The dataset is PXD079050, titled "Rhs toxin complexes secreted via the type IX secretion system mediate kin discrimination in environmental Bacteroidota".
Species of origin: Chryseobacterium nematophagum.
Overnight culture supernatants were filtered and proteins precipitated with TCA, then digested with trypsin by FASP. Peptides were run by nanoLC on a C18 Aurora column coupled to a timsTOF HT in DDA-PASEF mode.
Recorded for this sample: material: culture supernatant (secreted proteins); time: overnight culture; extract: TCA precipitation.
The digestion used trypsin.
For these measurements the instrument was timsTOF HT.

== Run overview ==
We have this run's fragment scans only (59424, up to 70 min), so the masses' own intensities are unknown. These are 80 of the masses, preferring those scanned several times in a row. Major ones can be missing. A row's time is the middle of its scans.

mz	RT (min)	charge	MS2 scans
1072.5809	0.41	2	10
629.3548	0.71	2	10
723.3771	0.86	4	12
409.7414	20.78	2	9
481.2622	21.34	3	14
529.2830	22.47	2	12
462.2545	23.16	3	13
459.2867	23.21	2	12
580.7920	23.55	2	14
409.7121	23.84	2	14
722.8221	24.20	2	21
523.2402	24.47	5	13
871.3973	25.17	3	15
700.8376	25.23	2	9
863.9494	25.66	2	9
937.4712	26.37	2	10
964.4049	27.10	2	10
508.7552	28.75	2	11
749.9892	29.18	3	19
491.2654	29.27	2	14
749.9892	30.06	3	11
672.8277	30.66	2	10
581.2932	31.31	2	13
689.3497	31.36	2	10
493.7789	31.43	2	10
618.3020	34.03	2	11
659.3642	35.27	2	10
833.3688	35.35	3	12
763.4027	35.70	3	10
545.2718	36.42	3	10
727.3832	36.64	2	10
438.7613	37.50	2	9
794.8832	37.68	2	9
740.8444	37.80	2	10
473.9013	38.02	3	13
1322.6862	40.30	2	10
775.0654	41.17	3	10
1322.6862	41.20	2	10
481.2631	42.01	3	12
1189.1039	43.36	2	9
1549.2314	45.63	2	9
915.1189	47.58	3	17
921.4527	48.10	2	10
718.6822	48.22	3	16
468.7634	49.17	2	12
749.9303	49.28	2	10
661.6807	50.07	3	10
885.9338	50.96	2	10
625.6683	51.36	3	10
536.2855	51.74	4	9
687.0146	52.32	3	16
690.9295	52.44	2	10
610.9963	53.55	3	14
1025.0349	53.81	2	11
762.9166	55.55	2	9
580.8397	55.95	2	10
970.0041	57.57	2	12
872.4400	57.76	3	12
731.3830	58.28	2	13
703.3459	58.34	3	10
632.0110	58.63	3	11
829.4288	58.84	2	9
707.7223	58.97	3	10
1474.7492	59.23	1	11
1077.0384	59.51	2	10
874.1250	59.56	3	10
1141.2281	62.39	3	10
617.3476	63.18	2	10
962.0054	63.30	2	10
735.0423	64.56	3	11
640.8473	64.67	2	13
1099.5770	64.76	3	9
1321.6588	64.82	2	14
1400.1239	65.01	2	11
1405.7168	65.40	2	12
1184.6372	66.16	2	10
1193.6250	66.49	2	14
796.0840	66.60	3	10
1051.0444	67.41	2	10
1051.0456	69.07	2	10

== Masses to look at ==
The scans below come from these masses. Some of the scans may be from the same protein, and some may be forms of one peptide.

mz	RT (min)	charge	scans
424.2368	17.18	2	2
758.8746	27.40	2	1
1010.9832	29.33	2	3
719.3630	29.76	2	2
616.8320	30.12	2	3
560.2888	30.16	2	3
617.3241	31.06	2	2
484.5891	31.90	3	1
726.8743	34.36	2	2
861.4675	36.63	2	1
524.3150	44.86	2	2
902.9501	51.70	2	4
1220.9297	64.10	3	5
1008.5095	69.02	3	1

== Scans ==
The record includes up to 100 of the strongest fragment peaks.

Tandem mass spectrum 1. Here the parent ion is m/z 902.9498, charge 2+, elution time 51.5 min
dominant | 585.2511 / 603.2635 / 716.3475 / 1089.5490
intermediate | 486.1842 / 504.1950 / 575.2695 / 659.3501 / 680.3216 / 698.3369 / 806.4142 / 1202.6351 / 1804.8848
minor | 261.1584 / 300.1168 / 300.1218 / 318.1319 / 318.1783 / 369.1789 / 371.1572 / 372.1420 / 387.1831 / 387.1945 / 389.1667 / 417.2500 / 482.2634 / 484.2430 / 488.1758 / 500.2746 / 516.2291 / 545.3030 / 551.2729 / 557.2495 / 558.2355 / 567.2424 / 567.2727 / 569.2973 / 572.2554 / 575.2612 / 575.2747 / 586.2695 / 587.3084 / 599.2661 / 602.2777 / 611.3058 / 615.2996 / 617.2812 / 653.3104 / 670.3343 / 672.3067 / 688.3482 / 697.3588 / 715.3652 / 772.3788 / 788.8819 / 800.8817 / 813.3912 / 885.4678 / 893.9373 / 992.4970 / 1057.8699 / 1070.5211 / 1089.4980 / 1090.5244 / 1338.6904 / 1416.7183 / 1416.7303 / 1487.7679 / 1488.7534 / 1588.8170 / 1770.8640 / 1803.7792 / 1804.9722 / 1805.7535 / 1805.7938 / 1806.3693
Matched peaks:
  261.1584 y3
  300.1168 b3-H2O
  318.1319 b3
  318.1783 y4
  371.1572 b4-H2O
  372.1420 b4-NH3
  389.1667 b4
  417.2500 y5
  486.1842 b5-H2O
  504.1950 b5
  545.3030 y6
  575.2695 a6
  585.2511 b6-H2O
  603.2635 b6
  659.3501 y7
  688.3482 a7
  698.3369 b7-H2O
  716.3475 b7
  772.3788 internal PWFNQV
  806.4142 y8
  893.9373 p-H2O++
  992.4970 y9
  1089.5490 y10
  1202.6351 y11
  1416.7303 y13
  1487.7679 y14
  1588.8170 y15
  1804.8848 p
Rank 1: SQ[Deamidated]TADVIPWFNQVGGGK, good

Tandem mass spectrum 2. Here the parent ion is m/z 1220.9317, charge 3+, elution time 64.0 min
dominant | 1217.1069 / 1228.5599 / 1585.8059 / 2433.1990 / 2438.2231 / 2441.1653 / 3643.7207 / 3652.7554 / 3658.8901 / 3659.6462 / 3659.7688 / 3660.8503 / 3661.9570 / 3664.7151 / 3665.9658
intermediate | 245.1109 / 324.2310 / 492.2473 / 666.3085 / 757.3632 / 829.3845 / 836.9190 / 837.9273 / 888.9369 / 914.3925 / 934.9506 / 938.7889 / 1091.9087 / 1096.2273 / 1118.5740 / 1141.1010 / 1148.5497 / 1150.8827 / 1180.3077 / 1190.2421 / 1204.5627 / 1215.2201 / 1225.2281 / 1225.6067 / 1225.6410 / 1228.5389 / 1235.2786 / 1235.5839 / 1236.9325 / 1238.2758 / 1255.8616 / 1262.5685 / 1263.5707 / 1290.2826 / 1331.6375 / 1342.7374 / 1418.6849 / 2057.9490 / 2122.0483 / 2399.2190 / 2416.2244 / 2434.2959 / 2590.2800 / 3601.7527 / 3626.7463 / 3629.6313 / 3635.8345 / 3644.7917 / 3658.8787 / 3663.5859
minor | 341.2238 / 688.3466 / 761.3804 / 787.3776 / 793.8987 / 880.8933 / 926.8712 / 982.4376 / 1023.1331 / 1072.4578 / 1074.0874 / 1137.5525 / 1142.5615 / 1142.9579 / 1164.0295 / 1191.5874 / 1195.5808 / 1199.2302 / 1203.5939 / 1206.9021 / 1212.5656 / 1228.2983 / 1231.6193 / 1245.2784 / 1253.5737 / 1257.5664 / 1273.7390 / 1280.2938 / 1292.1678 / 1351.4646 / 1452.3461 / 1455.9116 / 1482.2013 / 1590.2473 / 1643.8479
Matched peaks:
  492.2473 b5
  666.3085 y5
  688.3466 y11++
  829.3845 y6
  836.9190 y14++
  914.3925 b9
  1072.4578 b11
  1137.5525 y33+++
  1148.5497 y9
  1217.1069 y22++
  1228.5389 b13
  1262.5685 y10
  1585.8059 y13
  2057.9490 b22-H2O
  2122.0483 y19
  2399.2190 b25
  2416.2244 y22-NH3
  2433.1990 y22
Rank 1: YSGAIGSYDGTGVPTLGGSFTSPIINGYVYSFEQR, good

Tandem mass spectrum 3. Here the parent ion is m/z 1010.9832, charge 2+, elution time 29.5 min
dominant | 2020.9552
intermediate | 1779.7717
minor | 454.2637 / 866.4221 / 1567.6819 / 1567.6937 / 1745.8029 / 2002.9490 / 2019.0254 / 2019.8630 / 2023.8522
Matched peaks: no ion series assigned
Rank 1: no confident match

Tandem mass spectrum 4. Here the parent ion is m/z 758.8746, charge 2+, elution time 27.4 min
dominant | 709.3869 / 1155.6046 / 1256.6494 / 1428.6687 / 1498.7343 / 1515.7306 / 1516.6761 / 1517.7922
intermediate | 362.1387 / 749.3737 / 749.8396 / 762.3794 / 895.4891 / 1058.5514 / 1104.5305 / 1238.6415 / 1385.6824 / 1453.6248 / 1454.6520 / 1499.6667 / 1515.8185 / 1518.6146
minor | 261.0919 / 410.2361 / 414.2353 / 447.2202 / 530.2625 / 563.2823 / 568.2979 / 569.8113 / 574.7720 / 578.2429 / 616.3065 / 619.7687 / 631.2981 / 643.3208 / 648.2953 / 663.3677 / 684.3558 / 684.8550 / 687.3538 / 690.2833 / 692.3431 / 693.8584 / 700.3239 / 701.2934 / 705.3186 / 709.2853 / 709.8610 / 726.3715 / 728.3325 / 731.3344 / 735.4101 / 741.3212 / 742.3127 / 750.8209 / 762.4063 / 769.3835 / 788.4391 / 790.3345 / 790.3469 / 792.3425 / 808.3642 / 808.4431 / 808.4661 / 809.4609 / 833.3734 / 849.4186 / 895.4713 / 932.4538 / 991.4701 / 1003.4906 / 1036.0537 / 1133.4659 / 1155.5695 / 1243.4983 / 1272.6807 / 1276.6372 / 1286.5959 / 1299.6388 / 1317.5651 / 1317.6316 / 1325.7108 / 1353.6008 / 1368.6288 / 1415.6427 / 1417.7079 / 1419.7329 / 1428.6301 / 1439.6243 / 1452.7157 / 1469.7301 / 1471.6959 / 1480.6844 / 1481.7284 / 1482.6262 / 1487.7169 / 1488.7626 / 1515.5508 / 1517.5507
Matched peaks:
  261.0919 b2
  362.1387 b3
  447.2202 internal PYSV
  563.2823 internal PSSYK
  709.2853 b6
  709.3869 y6
  790.3469 b7-H2O
  808.3642 b7
  808.4661 y7
  895.4891 y8
  1058.5514 y9
  1155.6046 y10
  1238.6415 y11-H2O
  1256.6494 y11
  1353.6008 b12-NH3
  1385.6824 y12
Rank 1: METPYSVPSSYKK, firm

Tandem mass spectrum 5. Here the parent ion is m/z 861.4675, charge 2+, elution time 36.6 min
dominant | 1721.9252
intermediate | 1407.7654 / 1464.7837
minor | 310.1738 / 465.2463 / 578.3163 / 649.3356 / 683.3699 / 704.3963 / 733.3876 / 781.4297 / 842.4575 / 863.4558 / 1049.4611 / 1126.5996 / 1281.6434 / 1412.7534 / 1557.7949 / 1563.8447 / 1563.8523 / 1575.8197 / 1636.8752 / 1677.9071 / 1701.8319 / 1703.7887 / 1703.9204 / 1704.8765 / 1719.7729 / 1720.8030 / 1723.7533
Matched peaks:
  310.1738 y2
  465.2463 b6-H2O
  1126.5996 y9
  1407.7654 y12
  1412.7534 b14
  1464.7837 y13
  1557.7949 b15-H2O
  1563.8523 y14
  1575.8197 b15
  1721.9252 p
Rank 1: GTVGPAIKDQAFNLYK, good

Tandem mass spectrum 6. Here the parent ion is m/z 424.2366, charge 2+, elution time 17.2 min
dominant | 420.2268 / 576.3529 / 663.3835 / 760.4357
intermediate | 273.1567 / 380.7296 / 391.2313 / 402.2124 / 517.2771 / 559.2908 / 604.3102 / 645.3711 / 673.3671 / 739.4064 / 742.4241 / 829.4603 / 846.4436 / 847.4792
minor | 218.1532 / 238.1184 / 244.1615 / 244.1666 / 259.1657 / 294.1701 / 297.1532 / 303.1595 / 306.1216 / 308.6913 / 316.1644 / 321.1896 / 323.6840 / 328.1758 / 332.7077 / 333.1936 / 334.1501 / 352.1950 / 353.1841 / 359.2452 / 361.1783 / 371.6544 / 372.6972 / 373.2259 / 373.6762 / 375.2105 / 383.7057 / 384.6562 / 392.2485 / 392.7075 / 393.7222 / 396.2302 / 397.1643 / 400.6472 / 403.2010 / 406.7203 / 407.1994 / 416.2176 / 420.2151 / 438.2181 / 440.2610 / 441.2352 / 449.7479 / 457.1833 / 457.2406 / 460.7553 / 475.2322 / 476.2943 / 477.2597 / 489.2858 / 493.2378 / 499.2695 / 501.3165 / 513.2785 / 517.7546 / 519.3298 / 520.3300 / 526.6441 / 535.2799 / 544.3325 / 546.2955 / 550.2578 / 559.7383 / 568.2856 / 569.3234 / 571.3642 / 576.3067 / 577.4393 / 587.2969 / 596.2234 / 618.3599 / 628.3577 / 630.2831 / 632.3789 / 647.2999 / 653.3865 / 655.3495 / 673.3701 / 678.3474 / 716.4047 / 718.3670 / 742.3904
Matched peaks:
  244.1666 y2
  273.1567 internal SGK
  323.6840 y6-NH3++
  333.1936 internal GKF
  373.2259 y3-H2O
  391.2313 y3
  420.2268 internal SGKF
  457.2406 b5
  501.3165 y4-H2O
  517.2771 internal PSGKF
  519.3298 y4
  576.3529 y5
  604.3102 b6
  645.3711 y6-H2O
  663.3835 y6
  742.4241 y7-H2O
  760.4357 y7
Rank 1: SPSGKFPK, firm

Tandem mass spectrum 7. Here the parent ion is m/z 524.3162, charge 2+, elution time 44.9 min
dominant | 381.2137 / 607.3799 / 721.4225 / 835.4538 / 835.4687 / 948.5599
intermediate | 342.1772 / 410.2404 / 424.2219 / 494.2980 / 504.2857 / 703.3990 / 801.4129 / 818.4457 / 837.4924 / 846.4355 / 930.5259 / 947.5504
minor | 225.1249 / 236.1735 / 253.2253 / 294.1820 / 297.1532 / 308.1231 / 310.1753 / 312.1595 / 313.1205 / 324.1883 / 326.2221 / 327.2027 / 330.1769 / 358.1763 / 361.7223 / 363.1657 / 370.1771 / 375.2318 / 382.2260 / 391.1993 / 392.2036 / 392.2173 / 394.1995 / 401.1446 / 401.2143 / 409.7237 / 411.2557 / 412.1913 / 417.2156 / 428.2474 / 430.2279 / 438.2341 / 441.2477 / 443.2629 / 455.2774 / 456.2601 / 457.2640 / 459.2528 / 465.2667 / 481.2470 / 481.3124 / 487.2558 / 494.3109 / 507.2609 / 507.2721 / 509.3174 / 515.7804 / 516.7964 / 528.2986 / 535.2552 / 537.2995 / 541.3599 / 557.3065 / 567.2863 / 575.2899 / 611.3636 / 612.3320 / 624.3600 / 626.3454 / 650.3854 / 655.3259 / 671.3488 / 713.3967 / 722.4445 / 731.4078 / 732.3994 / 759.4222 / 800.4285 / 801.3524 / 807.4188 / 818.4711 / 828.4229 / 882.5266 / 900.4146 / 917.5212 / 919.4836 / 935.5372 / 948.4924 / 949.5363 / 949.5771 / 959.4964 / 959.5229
Matched peaks:
  294.1820 y2
  310.1753 b3-NH3
  327.2027 b3
  342.1772 internal LNN
  381.2137 y3
  409.7237 y7-NH3++
  424.2219 b4-NH3
  428.2474 internal NLLS
  441.2477 b4
  494.2980 y4
  537.2995 b5-NH3
  607.3799 y5
  650.3854 b6-NH3
  721.4225 y6
  818.4457 y7-NH3
  835.4687 y7
  948.5599 y8
Rank 1: VLNNLLSFK, firm

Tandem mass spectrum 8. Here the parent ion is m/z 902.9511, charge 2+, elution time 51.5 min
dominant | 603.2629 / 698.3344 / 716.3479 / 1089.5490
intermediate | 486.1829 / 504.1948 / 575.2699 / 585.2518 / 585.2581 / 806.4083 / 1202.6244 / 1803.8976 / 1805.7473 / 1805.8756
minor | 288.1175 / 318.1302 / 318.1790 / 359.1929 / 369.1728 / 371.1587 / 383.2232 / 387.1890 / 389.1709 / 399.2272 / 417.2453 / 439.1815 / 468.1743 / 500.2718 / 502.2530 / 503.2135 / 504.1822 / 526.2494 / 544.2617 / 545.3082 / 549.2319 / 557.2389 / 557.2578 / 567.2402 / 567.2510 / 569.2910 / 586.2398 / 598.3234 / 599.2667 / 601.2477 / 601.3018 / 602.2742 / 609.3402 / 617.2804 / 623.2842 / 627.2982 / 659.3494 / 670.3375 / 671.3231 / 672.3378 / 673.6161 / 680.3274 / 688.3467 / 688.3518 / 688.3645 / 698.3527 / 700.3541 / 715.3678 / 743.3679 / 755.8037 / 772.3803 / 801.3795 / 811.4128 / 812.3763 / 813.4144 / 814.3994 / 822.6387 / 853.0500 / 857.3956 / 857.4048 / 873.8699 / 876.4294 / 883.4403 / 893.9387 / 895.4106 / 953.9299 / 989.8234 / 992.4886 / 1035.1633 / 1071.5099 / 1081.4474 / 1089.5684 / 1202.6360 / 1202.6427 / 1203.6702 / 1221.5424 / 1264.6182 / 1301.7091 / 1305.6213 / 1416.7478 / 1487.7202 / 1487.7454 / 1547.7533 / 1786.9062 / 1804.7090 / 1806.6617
The same precursor as scan 1 and at about the same time. Recurring here: that scan's y6, y7, y8, y9, y10, y11, y13 and y14.
Matched peaks:
  288.1175 internal TAD
  318.1302 b3
  318.1790 y4
  371.1587 b4-H2O
  387.1890 internal TADV
  389.1709 b4
  399.2272 internal ADVI
  417.2453 y5
  486.1829 b5-H2O
  504.1948 b5
  545.3082 y6
  575.2699 a6
  585.2518 b6-H2O
  586.2398 b6-NH3
  603.2629 b6
  659.3494 y7
  688.3518 a7
  698.3344 b7-H2O
  700.3541 y13-NH3++
  716.3479 b7
  772.3803 internal PWFNQV
  806.4083 y8
  813.4144 b8
  893.9387 p-H2O++
  992.4886 y9
  1089.5490 y10
  1202.6360 y11
  1301.7091 y12
  1416.7478 y13
  1487.7202 b13
  1487.7454 y14
Rank 1: SQ[Deamidated]TADVIPWFNQVGGGK, good

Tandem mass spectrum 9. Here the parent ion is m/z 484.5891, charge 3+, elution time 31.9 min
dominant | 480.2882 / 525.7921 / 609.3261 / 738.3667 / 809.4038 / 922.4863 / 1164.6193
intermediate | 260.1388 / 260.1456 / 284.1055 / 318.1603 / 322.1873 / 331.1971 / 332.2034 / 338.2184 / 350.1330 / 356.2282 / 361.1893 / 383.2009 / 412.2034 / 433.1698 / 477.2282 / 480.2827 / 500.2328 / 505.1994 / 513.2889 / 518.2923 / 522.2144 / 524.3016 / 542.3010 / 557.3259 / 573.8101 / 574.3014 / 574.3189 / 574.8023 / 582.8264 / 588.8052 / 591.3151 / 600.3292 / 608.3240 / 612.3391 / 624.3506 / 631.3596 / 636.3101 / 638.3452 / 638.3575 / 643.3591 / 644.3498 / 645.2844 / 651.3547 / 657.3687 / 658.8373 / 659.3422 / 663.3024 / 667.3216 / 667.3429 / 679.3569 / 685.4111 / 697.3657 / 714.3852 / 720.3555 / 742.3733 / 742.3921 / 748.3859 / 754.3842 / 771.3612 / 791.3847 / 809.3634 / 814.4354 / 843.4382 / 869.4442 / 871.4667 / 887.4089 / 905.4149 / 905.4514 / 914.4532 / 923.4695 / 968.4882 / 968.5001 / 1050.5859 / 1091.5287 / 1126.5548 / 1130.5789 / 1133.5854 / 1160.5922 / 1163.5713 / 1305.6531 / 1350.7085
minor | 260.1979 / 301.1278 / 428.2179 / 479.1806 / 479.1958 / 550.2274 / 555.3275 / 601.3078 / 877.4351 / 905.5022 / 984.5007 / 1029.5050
Matched peaks:
  260.1388 a2
  260.1979 y2
  301.1278 internal WN
  322.1873 b5++
  350.1330 internal EGY
  356.2282 internal NKL
  479.1806 internal EEGY
  480.2827 y4
  525.7921 y9++
  573.8101 y10-H2O++
  574.3014 y10-NH3++
  582.8264 y10++
  591.3151 y5-H2O
  609.3261 y5
  643.3591 b5
  667.3429 y11-NH3++
  697.3657 b6-NH3
  714.3852 b6
  720.3555 y6-H2O
  738.3667 y6
  791.3847 y7-H2O
  809.4038 y7
  843.4382 b7
  905.4514 y8-NH3
  922.4863 y8
  1029.5050 b9
  1050.5859 y9
  1164.6193 y10
  1305.6531 b11
  1350.7085 y11
Rank 1: TWNKLAEEGYIK, firm

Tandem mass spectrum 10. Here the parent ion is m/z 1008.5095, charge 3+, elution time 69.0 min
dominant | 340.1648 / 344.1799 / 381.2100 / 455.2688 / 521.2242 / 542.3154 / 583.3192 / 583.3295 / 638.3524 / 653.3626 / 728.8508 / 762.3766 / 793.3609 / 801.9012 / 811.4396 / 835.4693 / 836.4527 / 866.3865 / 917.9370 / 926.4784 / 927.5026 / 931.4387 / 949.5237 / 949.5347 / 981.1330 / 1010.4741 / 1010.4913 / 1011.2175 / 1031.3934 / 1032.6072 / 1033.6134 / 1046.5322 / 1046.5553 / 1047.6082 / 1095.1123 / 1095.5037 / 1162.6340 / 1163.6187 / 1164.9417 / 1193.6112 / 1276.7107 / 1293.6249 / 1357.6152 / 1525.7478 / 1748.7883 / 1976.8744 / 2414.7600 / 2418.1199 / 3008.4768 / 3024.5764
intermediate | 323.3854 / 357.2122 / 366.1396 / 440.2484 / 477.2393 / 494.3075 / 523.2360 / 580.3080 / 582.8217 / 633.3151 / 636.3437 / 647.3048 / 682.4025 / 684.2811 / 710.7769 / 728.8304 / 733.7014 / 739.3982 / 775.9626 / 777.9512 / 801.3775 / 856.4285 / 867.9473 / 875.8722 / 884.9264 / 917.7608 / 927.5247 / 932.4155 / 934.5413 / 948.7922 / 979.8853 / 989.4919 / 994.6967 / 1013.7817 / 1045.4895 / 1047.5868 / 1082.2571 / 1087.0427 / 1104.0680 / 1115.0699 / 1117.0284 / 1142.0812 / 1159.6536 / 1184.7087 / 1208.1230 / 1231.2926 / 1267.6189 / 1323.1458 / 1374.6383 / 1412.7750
Matched peaks:
  381.2100 y3
  521.2242 internal YEID
  636.3437 b6-NH3
  647.3048 b11++
  653.3626 b6
  728.8508 b12++
  801.3775 b13-H2O++
  835.4693 y7
  866.3865 b14-NH3++
  931.4387 b15++
  1047.6082 y9
  1162.6340 y10
  1293.6249 b11
  1748.7883 b14
  1976.8744 b16
Rank 1: ALNKPENTYDFYYEIDVLNNLLSFK, good

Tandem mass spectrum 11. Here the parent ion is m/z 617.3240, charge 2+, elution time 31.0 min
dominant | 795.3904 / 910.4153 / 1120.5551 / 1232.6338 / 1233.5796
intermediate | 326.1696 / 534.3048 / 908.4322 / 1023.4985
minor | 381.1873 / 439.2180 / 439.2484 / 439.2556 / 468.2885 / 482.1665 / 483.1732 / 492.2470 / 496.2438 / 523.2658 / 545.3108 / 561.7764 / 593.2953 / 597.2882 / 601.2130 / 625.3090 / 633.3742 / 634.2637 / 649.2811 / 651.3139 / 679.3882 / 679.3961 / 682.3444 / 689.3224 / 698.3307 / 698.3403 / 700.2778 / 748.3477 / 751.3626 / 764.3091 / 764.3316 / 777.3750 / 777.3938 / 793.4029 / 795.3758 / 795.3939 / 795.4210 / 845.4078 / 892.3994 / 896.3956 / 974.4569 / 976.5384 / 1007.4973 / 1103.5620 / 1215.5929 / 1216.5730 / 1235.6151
Matched peaks:
  326.1696 internal PID
  439.2180 y3
  439.2556 b4
  496.2438 y4
  597.2882 y5
  649.2811 internal PTTGYQ[Deamidated]
  698.3403 y6
  777.3750 y7-H2O
  795.3904 y7
  795.4210 b8
  892.3994 y8-H2O
  910.4153 y8
  1023.4985 y9
  1120.5551 y10
Rank 1: IPIDPTTGYQ[Deamidated]K, good

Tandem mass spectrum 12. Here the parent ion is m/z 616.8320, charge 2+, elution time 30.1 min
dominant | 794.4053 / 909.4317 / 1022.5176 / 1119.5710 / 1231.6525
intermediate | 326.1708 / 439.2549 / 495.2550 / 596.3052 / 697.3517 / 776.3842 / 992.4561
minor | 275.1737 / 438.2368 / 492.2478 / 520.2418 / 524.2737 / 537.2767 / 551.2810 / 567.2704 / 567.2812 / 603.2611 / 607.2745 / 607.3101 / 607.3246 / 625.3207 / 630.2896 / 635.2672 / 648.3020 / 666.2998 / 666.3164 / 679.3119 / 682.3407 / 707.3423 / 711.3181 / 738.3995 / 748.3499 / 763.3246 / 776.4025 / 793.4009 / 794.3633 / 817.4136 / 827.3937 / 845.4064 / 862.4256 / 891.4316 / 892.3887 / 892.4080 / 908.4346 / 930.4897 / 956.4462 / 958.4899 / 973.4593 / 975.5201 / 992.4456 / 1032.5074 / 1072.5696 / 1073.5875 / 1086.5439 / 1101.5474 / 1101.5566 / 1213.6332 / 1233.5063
Against scan 11, this peptide measures about 0.98 Da lighter. The peaks in common include scan 11's b4. Moved by the same mass: that scan's y3 to 438.2368, y4 to 495.2550, y5 to 596.3052, y6 to 697.3517, y7 to 794.4053.
Matched peaks:
  275.1737 y2
  326.1708 internal PID
  438.2368 y3
  439.2549 b4
  495.2550 y4
  520.2418 internal PTTGY
  524.2737 internal PIDPT
  551.2810 y10-H2O++
  596.3052 y5
  625.3207 internal PIDPTT
  648.3020 internal PTTGYQ
  697.3517 y6
  738.3995 b7
  776.4025 y7-H2O
  794.4053 y7
  892.4080 y8-NH3
  909.4317 y8
  930.4897 a9
  958.4899 b9
  1022.5176 y9
  1086.5439 b10
  1101.5566 y10-H2O
  1119.5710 y10
Rank 1: IPIDPTTGYQK, firm

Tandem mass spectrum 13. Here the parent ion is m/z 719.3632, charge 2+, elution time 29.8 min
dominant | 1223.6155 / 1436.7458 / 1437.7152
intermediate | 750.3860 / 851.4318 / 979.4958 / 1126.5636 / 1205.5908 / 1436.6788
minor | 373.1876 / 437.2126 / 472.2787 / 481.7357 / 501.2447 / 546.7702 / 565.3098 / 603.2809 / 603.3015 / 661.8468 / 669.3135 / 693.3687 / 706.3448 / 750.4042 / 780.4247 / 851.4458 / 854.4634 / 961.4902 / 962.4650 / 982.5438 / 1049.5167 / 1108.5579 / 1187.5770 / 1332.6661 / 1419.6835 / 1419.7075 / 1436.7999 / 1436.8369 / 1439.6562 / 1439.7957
Matched peaks:
  373.1876 internal PFQ
  437.2126 y3
  481.7357 y8-NH3++
  565.3098 y4
  603.3015 y10-H2O++
  661.8468 y11++
  693.3687 y5
  750.3860 y6
  851.4318 y7
  961.4902 y8-H2O
  962.4650 y8-NH3
  979.4958 y8
  1108.5579 y9-H2O
  1126.5636 y9
  1223.6155 y10
  1437.7152 p
Rank 1: DVPFQTGQKFDR, firm

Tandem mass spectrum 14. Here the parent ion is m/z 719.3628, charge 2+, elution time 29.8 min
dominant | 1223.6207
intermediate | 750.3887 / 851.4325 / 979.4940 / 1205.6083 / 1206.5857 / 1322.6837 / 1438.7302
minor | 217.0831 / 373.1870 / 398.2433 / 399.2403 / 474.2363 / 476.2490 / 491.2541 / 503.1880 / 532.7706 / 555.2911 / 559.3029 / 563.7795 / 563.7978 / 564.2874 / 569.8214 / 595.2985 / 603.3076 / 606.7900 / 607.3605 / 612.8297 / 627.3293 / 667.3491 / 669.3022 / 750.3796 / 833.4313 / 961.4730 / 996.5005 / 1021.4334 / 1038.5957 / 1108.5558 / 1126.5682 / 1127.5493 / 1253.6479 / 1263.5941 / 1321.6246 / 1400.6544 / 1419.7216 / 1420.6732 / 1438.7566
The same precursor as scan 13 and at about the same time. The peaks in common include that scan's y6, y7, y8, y9 and y10.
Matched peaks:
  373.1870 internal PFQ
  474.2363 internal PFQT
  563.7795 y9++
  603.3076 y10-H2O++
  750.3887 y6
  833.4313 y7-H2O
  851.4325 y7
  961.4730 y8-H2O
  979.4940 y8
  1108.5558 y9-H2O
  1126.5682 y9
  1205.6083 y10-H2O
  1206.5857 y10-NH3
  1223.6207 y10
  1263.5941 b11
  1322.6837 y11
Rank 1: DVPFQTGQKFDR, firm

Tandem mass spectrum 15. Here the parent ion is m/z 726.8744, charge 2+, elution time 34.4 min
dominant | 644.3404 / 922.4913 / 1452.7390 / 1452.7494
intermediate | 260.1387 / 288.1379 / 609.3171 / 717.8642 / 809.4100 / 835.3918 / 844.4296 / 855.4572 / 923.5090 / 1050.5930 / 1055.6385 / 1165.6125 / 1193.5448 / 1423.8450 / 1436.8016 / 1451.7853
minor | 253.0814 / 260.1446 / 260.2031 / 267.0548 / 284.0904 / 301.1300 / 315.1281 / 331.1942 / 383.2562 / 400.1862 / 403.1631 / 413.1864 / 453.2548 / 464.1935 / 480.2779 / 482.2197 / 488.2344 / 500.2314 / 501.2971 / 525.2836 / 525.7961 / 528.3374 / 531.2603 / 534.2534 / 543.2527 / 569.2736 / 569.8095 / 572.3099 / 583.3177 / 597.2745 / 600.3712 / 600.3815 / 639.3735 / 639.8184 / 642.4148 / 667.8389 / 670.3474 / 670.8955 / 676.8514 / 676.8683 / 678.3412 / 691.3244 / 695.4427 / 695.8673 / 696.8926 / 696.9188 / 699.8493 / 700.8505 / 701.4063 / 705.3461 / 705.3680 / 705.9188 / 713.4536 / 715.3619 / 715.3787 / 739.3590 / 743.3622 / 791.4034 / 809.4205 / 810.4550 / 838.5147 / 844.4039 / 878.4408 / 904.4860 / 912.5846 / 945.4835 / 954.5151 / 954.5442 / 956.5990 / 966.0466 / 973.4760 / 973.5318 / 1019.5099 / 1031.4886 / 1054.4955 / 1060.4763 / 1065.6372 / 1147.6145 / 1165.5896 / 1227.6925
Relative to scan 9, the neutral mass is about 0.99 Da heavier. Recurring here: that scan's y4, y5, y7, y8, y9 and y9++. Shifted by that mass, divided by the ion's charge: scan 9's b5 to 644.3404, b6 to 715.3787, b7 to 844.4296, y10 to 1165.6125, y10++ to 583.3177.
Matched peaks:
  260.1387 a2
  288.1379 b2
  403.1631 b3
  480.2779 y4
  525.7961 y9++
  531.2603 b4
  583.3177 y10++
  597.2745 b10++
  609.3171 y5
  644.3404 b5
  667.8389 y11-NH3++
  715.3787 b6
  717.8642 p-H2O++
  791.4034 y7-H2O
  809.4100 y7
  844.4296 b7
  904.4860 y8-H2O
  922.4913 y8
  973.4760 b8
  1050.5930 y9
  1147.6145 y10-H2O
  1165.6125 y10
  1193.5448 b10
  1452.7390 p
Rank 1: TWN[Deamidated]KLAEEGYIK, firm

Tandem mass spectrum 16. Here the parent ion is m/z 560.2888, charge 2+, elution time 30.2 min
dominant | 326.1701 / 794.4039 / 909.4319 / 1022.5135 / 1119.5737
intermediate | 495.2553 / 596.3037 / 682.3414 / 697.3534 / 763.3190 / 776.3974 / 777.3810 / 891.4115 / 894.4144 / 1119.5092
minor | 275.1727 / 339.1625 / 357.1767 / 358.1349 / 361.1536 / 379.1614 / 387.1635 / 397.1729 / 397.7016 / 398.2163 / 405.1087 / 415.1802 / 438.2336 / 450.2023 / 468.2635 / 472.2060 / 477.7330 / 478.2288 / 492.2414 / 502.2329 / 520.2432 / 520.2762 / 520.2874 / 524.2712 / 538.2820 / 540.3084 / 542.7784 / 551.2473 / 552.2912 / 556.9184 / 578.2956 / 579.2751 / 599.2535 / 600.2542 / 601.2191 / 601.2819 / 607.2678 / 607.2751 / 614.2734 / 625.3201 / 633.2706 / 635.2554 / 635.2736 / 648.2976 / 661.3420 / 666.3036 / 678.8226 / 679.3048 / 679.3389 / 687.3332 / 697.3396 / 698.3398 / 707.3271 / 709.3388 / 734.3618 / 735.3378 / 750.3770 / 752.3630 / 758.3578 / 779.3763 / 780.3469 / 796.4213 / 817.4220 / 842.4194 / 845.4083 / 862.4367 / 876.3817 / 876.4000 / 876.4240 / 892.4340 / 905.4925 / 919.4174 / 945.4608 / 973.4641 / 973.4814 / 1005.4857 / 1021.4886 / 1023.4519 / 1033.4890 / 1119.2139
Relative to scan 12, the neutral mass is about 113.09 Da lighter. The peaks in common include that scan's y2, y3, y4, y5, y6, y7, y8 and y9. Shifted by that mass: scan 12's b4 to 326.1701 (b3 here), b7 to 625.3201 (b6 here), b9 to 845.4083 (b8 here), b10 to 973.4641 (b9 here).
Matched peaks:
  275.1727 y2
  326.1701 b3
  357.1767 internal PTTG
  397.7016 y7++
  415.1802 internal DPTT
  438.2336 y3
  478.2288 y4-NH3
  495.2553 y4
  520.2432 internal PTTGY
  524.2712 b5
  578.2956 y5-H2O
  579.2751 y5-NH3
  596.3037 y5
  625.3201 b6
  648.2976 internal PTTGYQ
  679.3389 y6-H2O
  682.3414 b7
  697.3534 y6
  776.3974 y7-H2O
  777.3810 y7-NH3
  794.4039 y7
  845.4083 b8
  891.4115 y8-H2O
  909.4319 y8
  945.4608 a9
  973.4641 b9
  1005.4857 y9-NH3
  1022.5135 y9
  1119.5737 p
Rank 1: PIDPTTGYQK, firm

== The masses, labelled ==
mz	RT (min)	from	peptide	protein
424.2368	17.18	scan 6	SPSGKFPK	DUF4237 domain-containing protein (A0A3M7LBH5)
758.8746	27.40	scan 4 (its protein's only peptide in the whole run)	METPYSVPSSYKK	DUF4292 domain-containing protein (A0A3M7LCF6) (rests on one peptide)
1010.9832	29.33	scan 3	unlabelled	-
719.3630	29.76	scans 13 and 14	DVPFQTGQKFDR	DUF4237 domain-containing protein (A0A3M7LBH5)
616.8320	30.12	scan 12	IPIDPTTGYQK	DUF4237 domain-containing protein (A0A3M7LBH5)
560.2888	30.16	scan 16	PIDPTTGYQK	DUF4237 domain-containing protein (A0A3M7LBH5)
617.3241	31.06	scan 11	IPIDPTTGYQ[Deamidated]K	DUF4237 domain-containing protein (A0A3M7LBH5)
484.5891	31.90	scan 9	TWNKLAEEGYIK	DUF4237 domain-containing protein (A0A3M7LBH5)
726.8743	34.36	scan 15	TWN[Deamidated]KLAEEGYIK	DUF4237 domain-containing protein (A0A3M7LBH5)
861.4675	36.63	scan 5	GTVGPAIKDQAFNLYK	DUF4237 domain-containing protein (A0A3M7LBH5)
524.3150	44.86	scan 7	VLNNLLSFK	DUF4237 domain-containing protein (A0A3M7LBH5)
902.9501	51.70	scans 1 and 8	SQ[Deamidated]TADVIPWFNQVGGGK	DUF4237 domain-containing protein (A0A3M7LBH5)
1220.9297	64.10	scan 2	YSGAIGSYDGTGVPTLGGSFTSPIINGYVYSFEQR	DUF4237 domain-containing protein (A0A3M7LBH5)
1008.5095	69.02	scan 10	ALNKPENTYDFYYEIDVLNNLLSFK	DUF4237 domain-containing protein (A0A3M7LBH5)

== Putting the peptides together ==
- Scans 1, 2, 5, 6, 7, 8, 9, 10, 11, 12, 13, 14, 15 and 16: 10 peptides of DUF4237 domain-containing protein (D1632_11045, A0A3M7LBH5). These scans cover residues 54-69, 101-189, 195-217 and 223-230 of its 238 residues.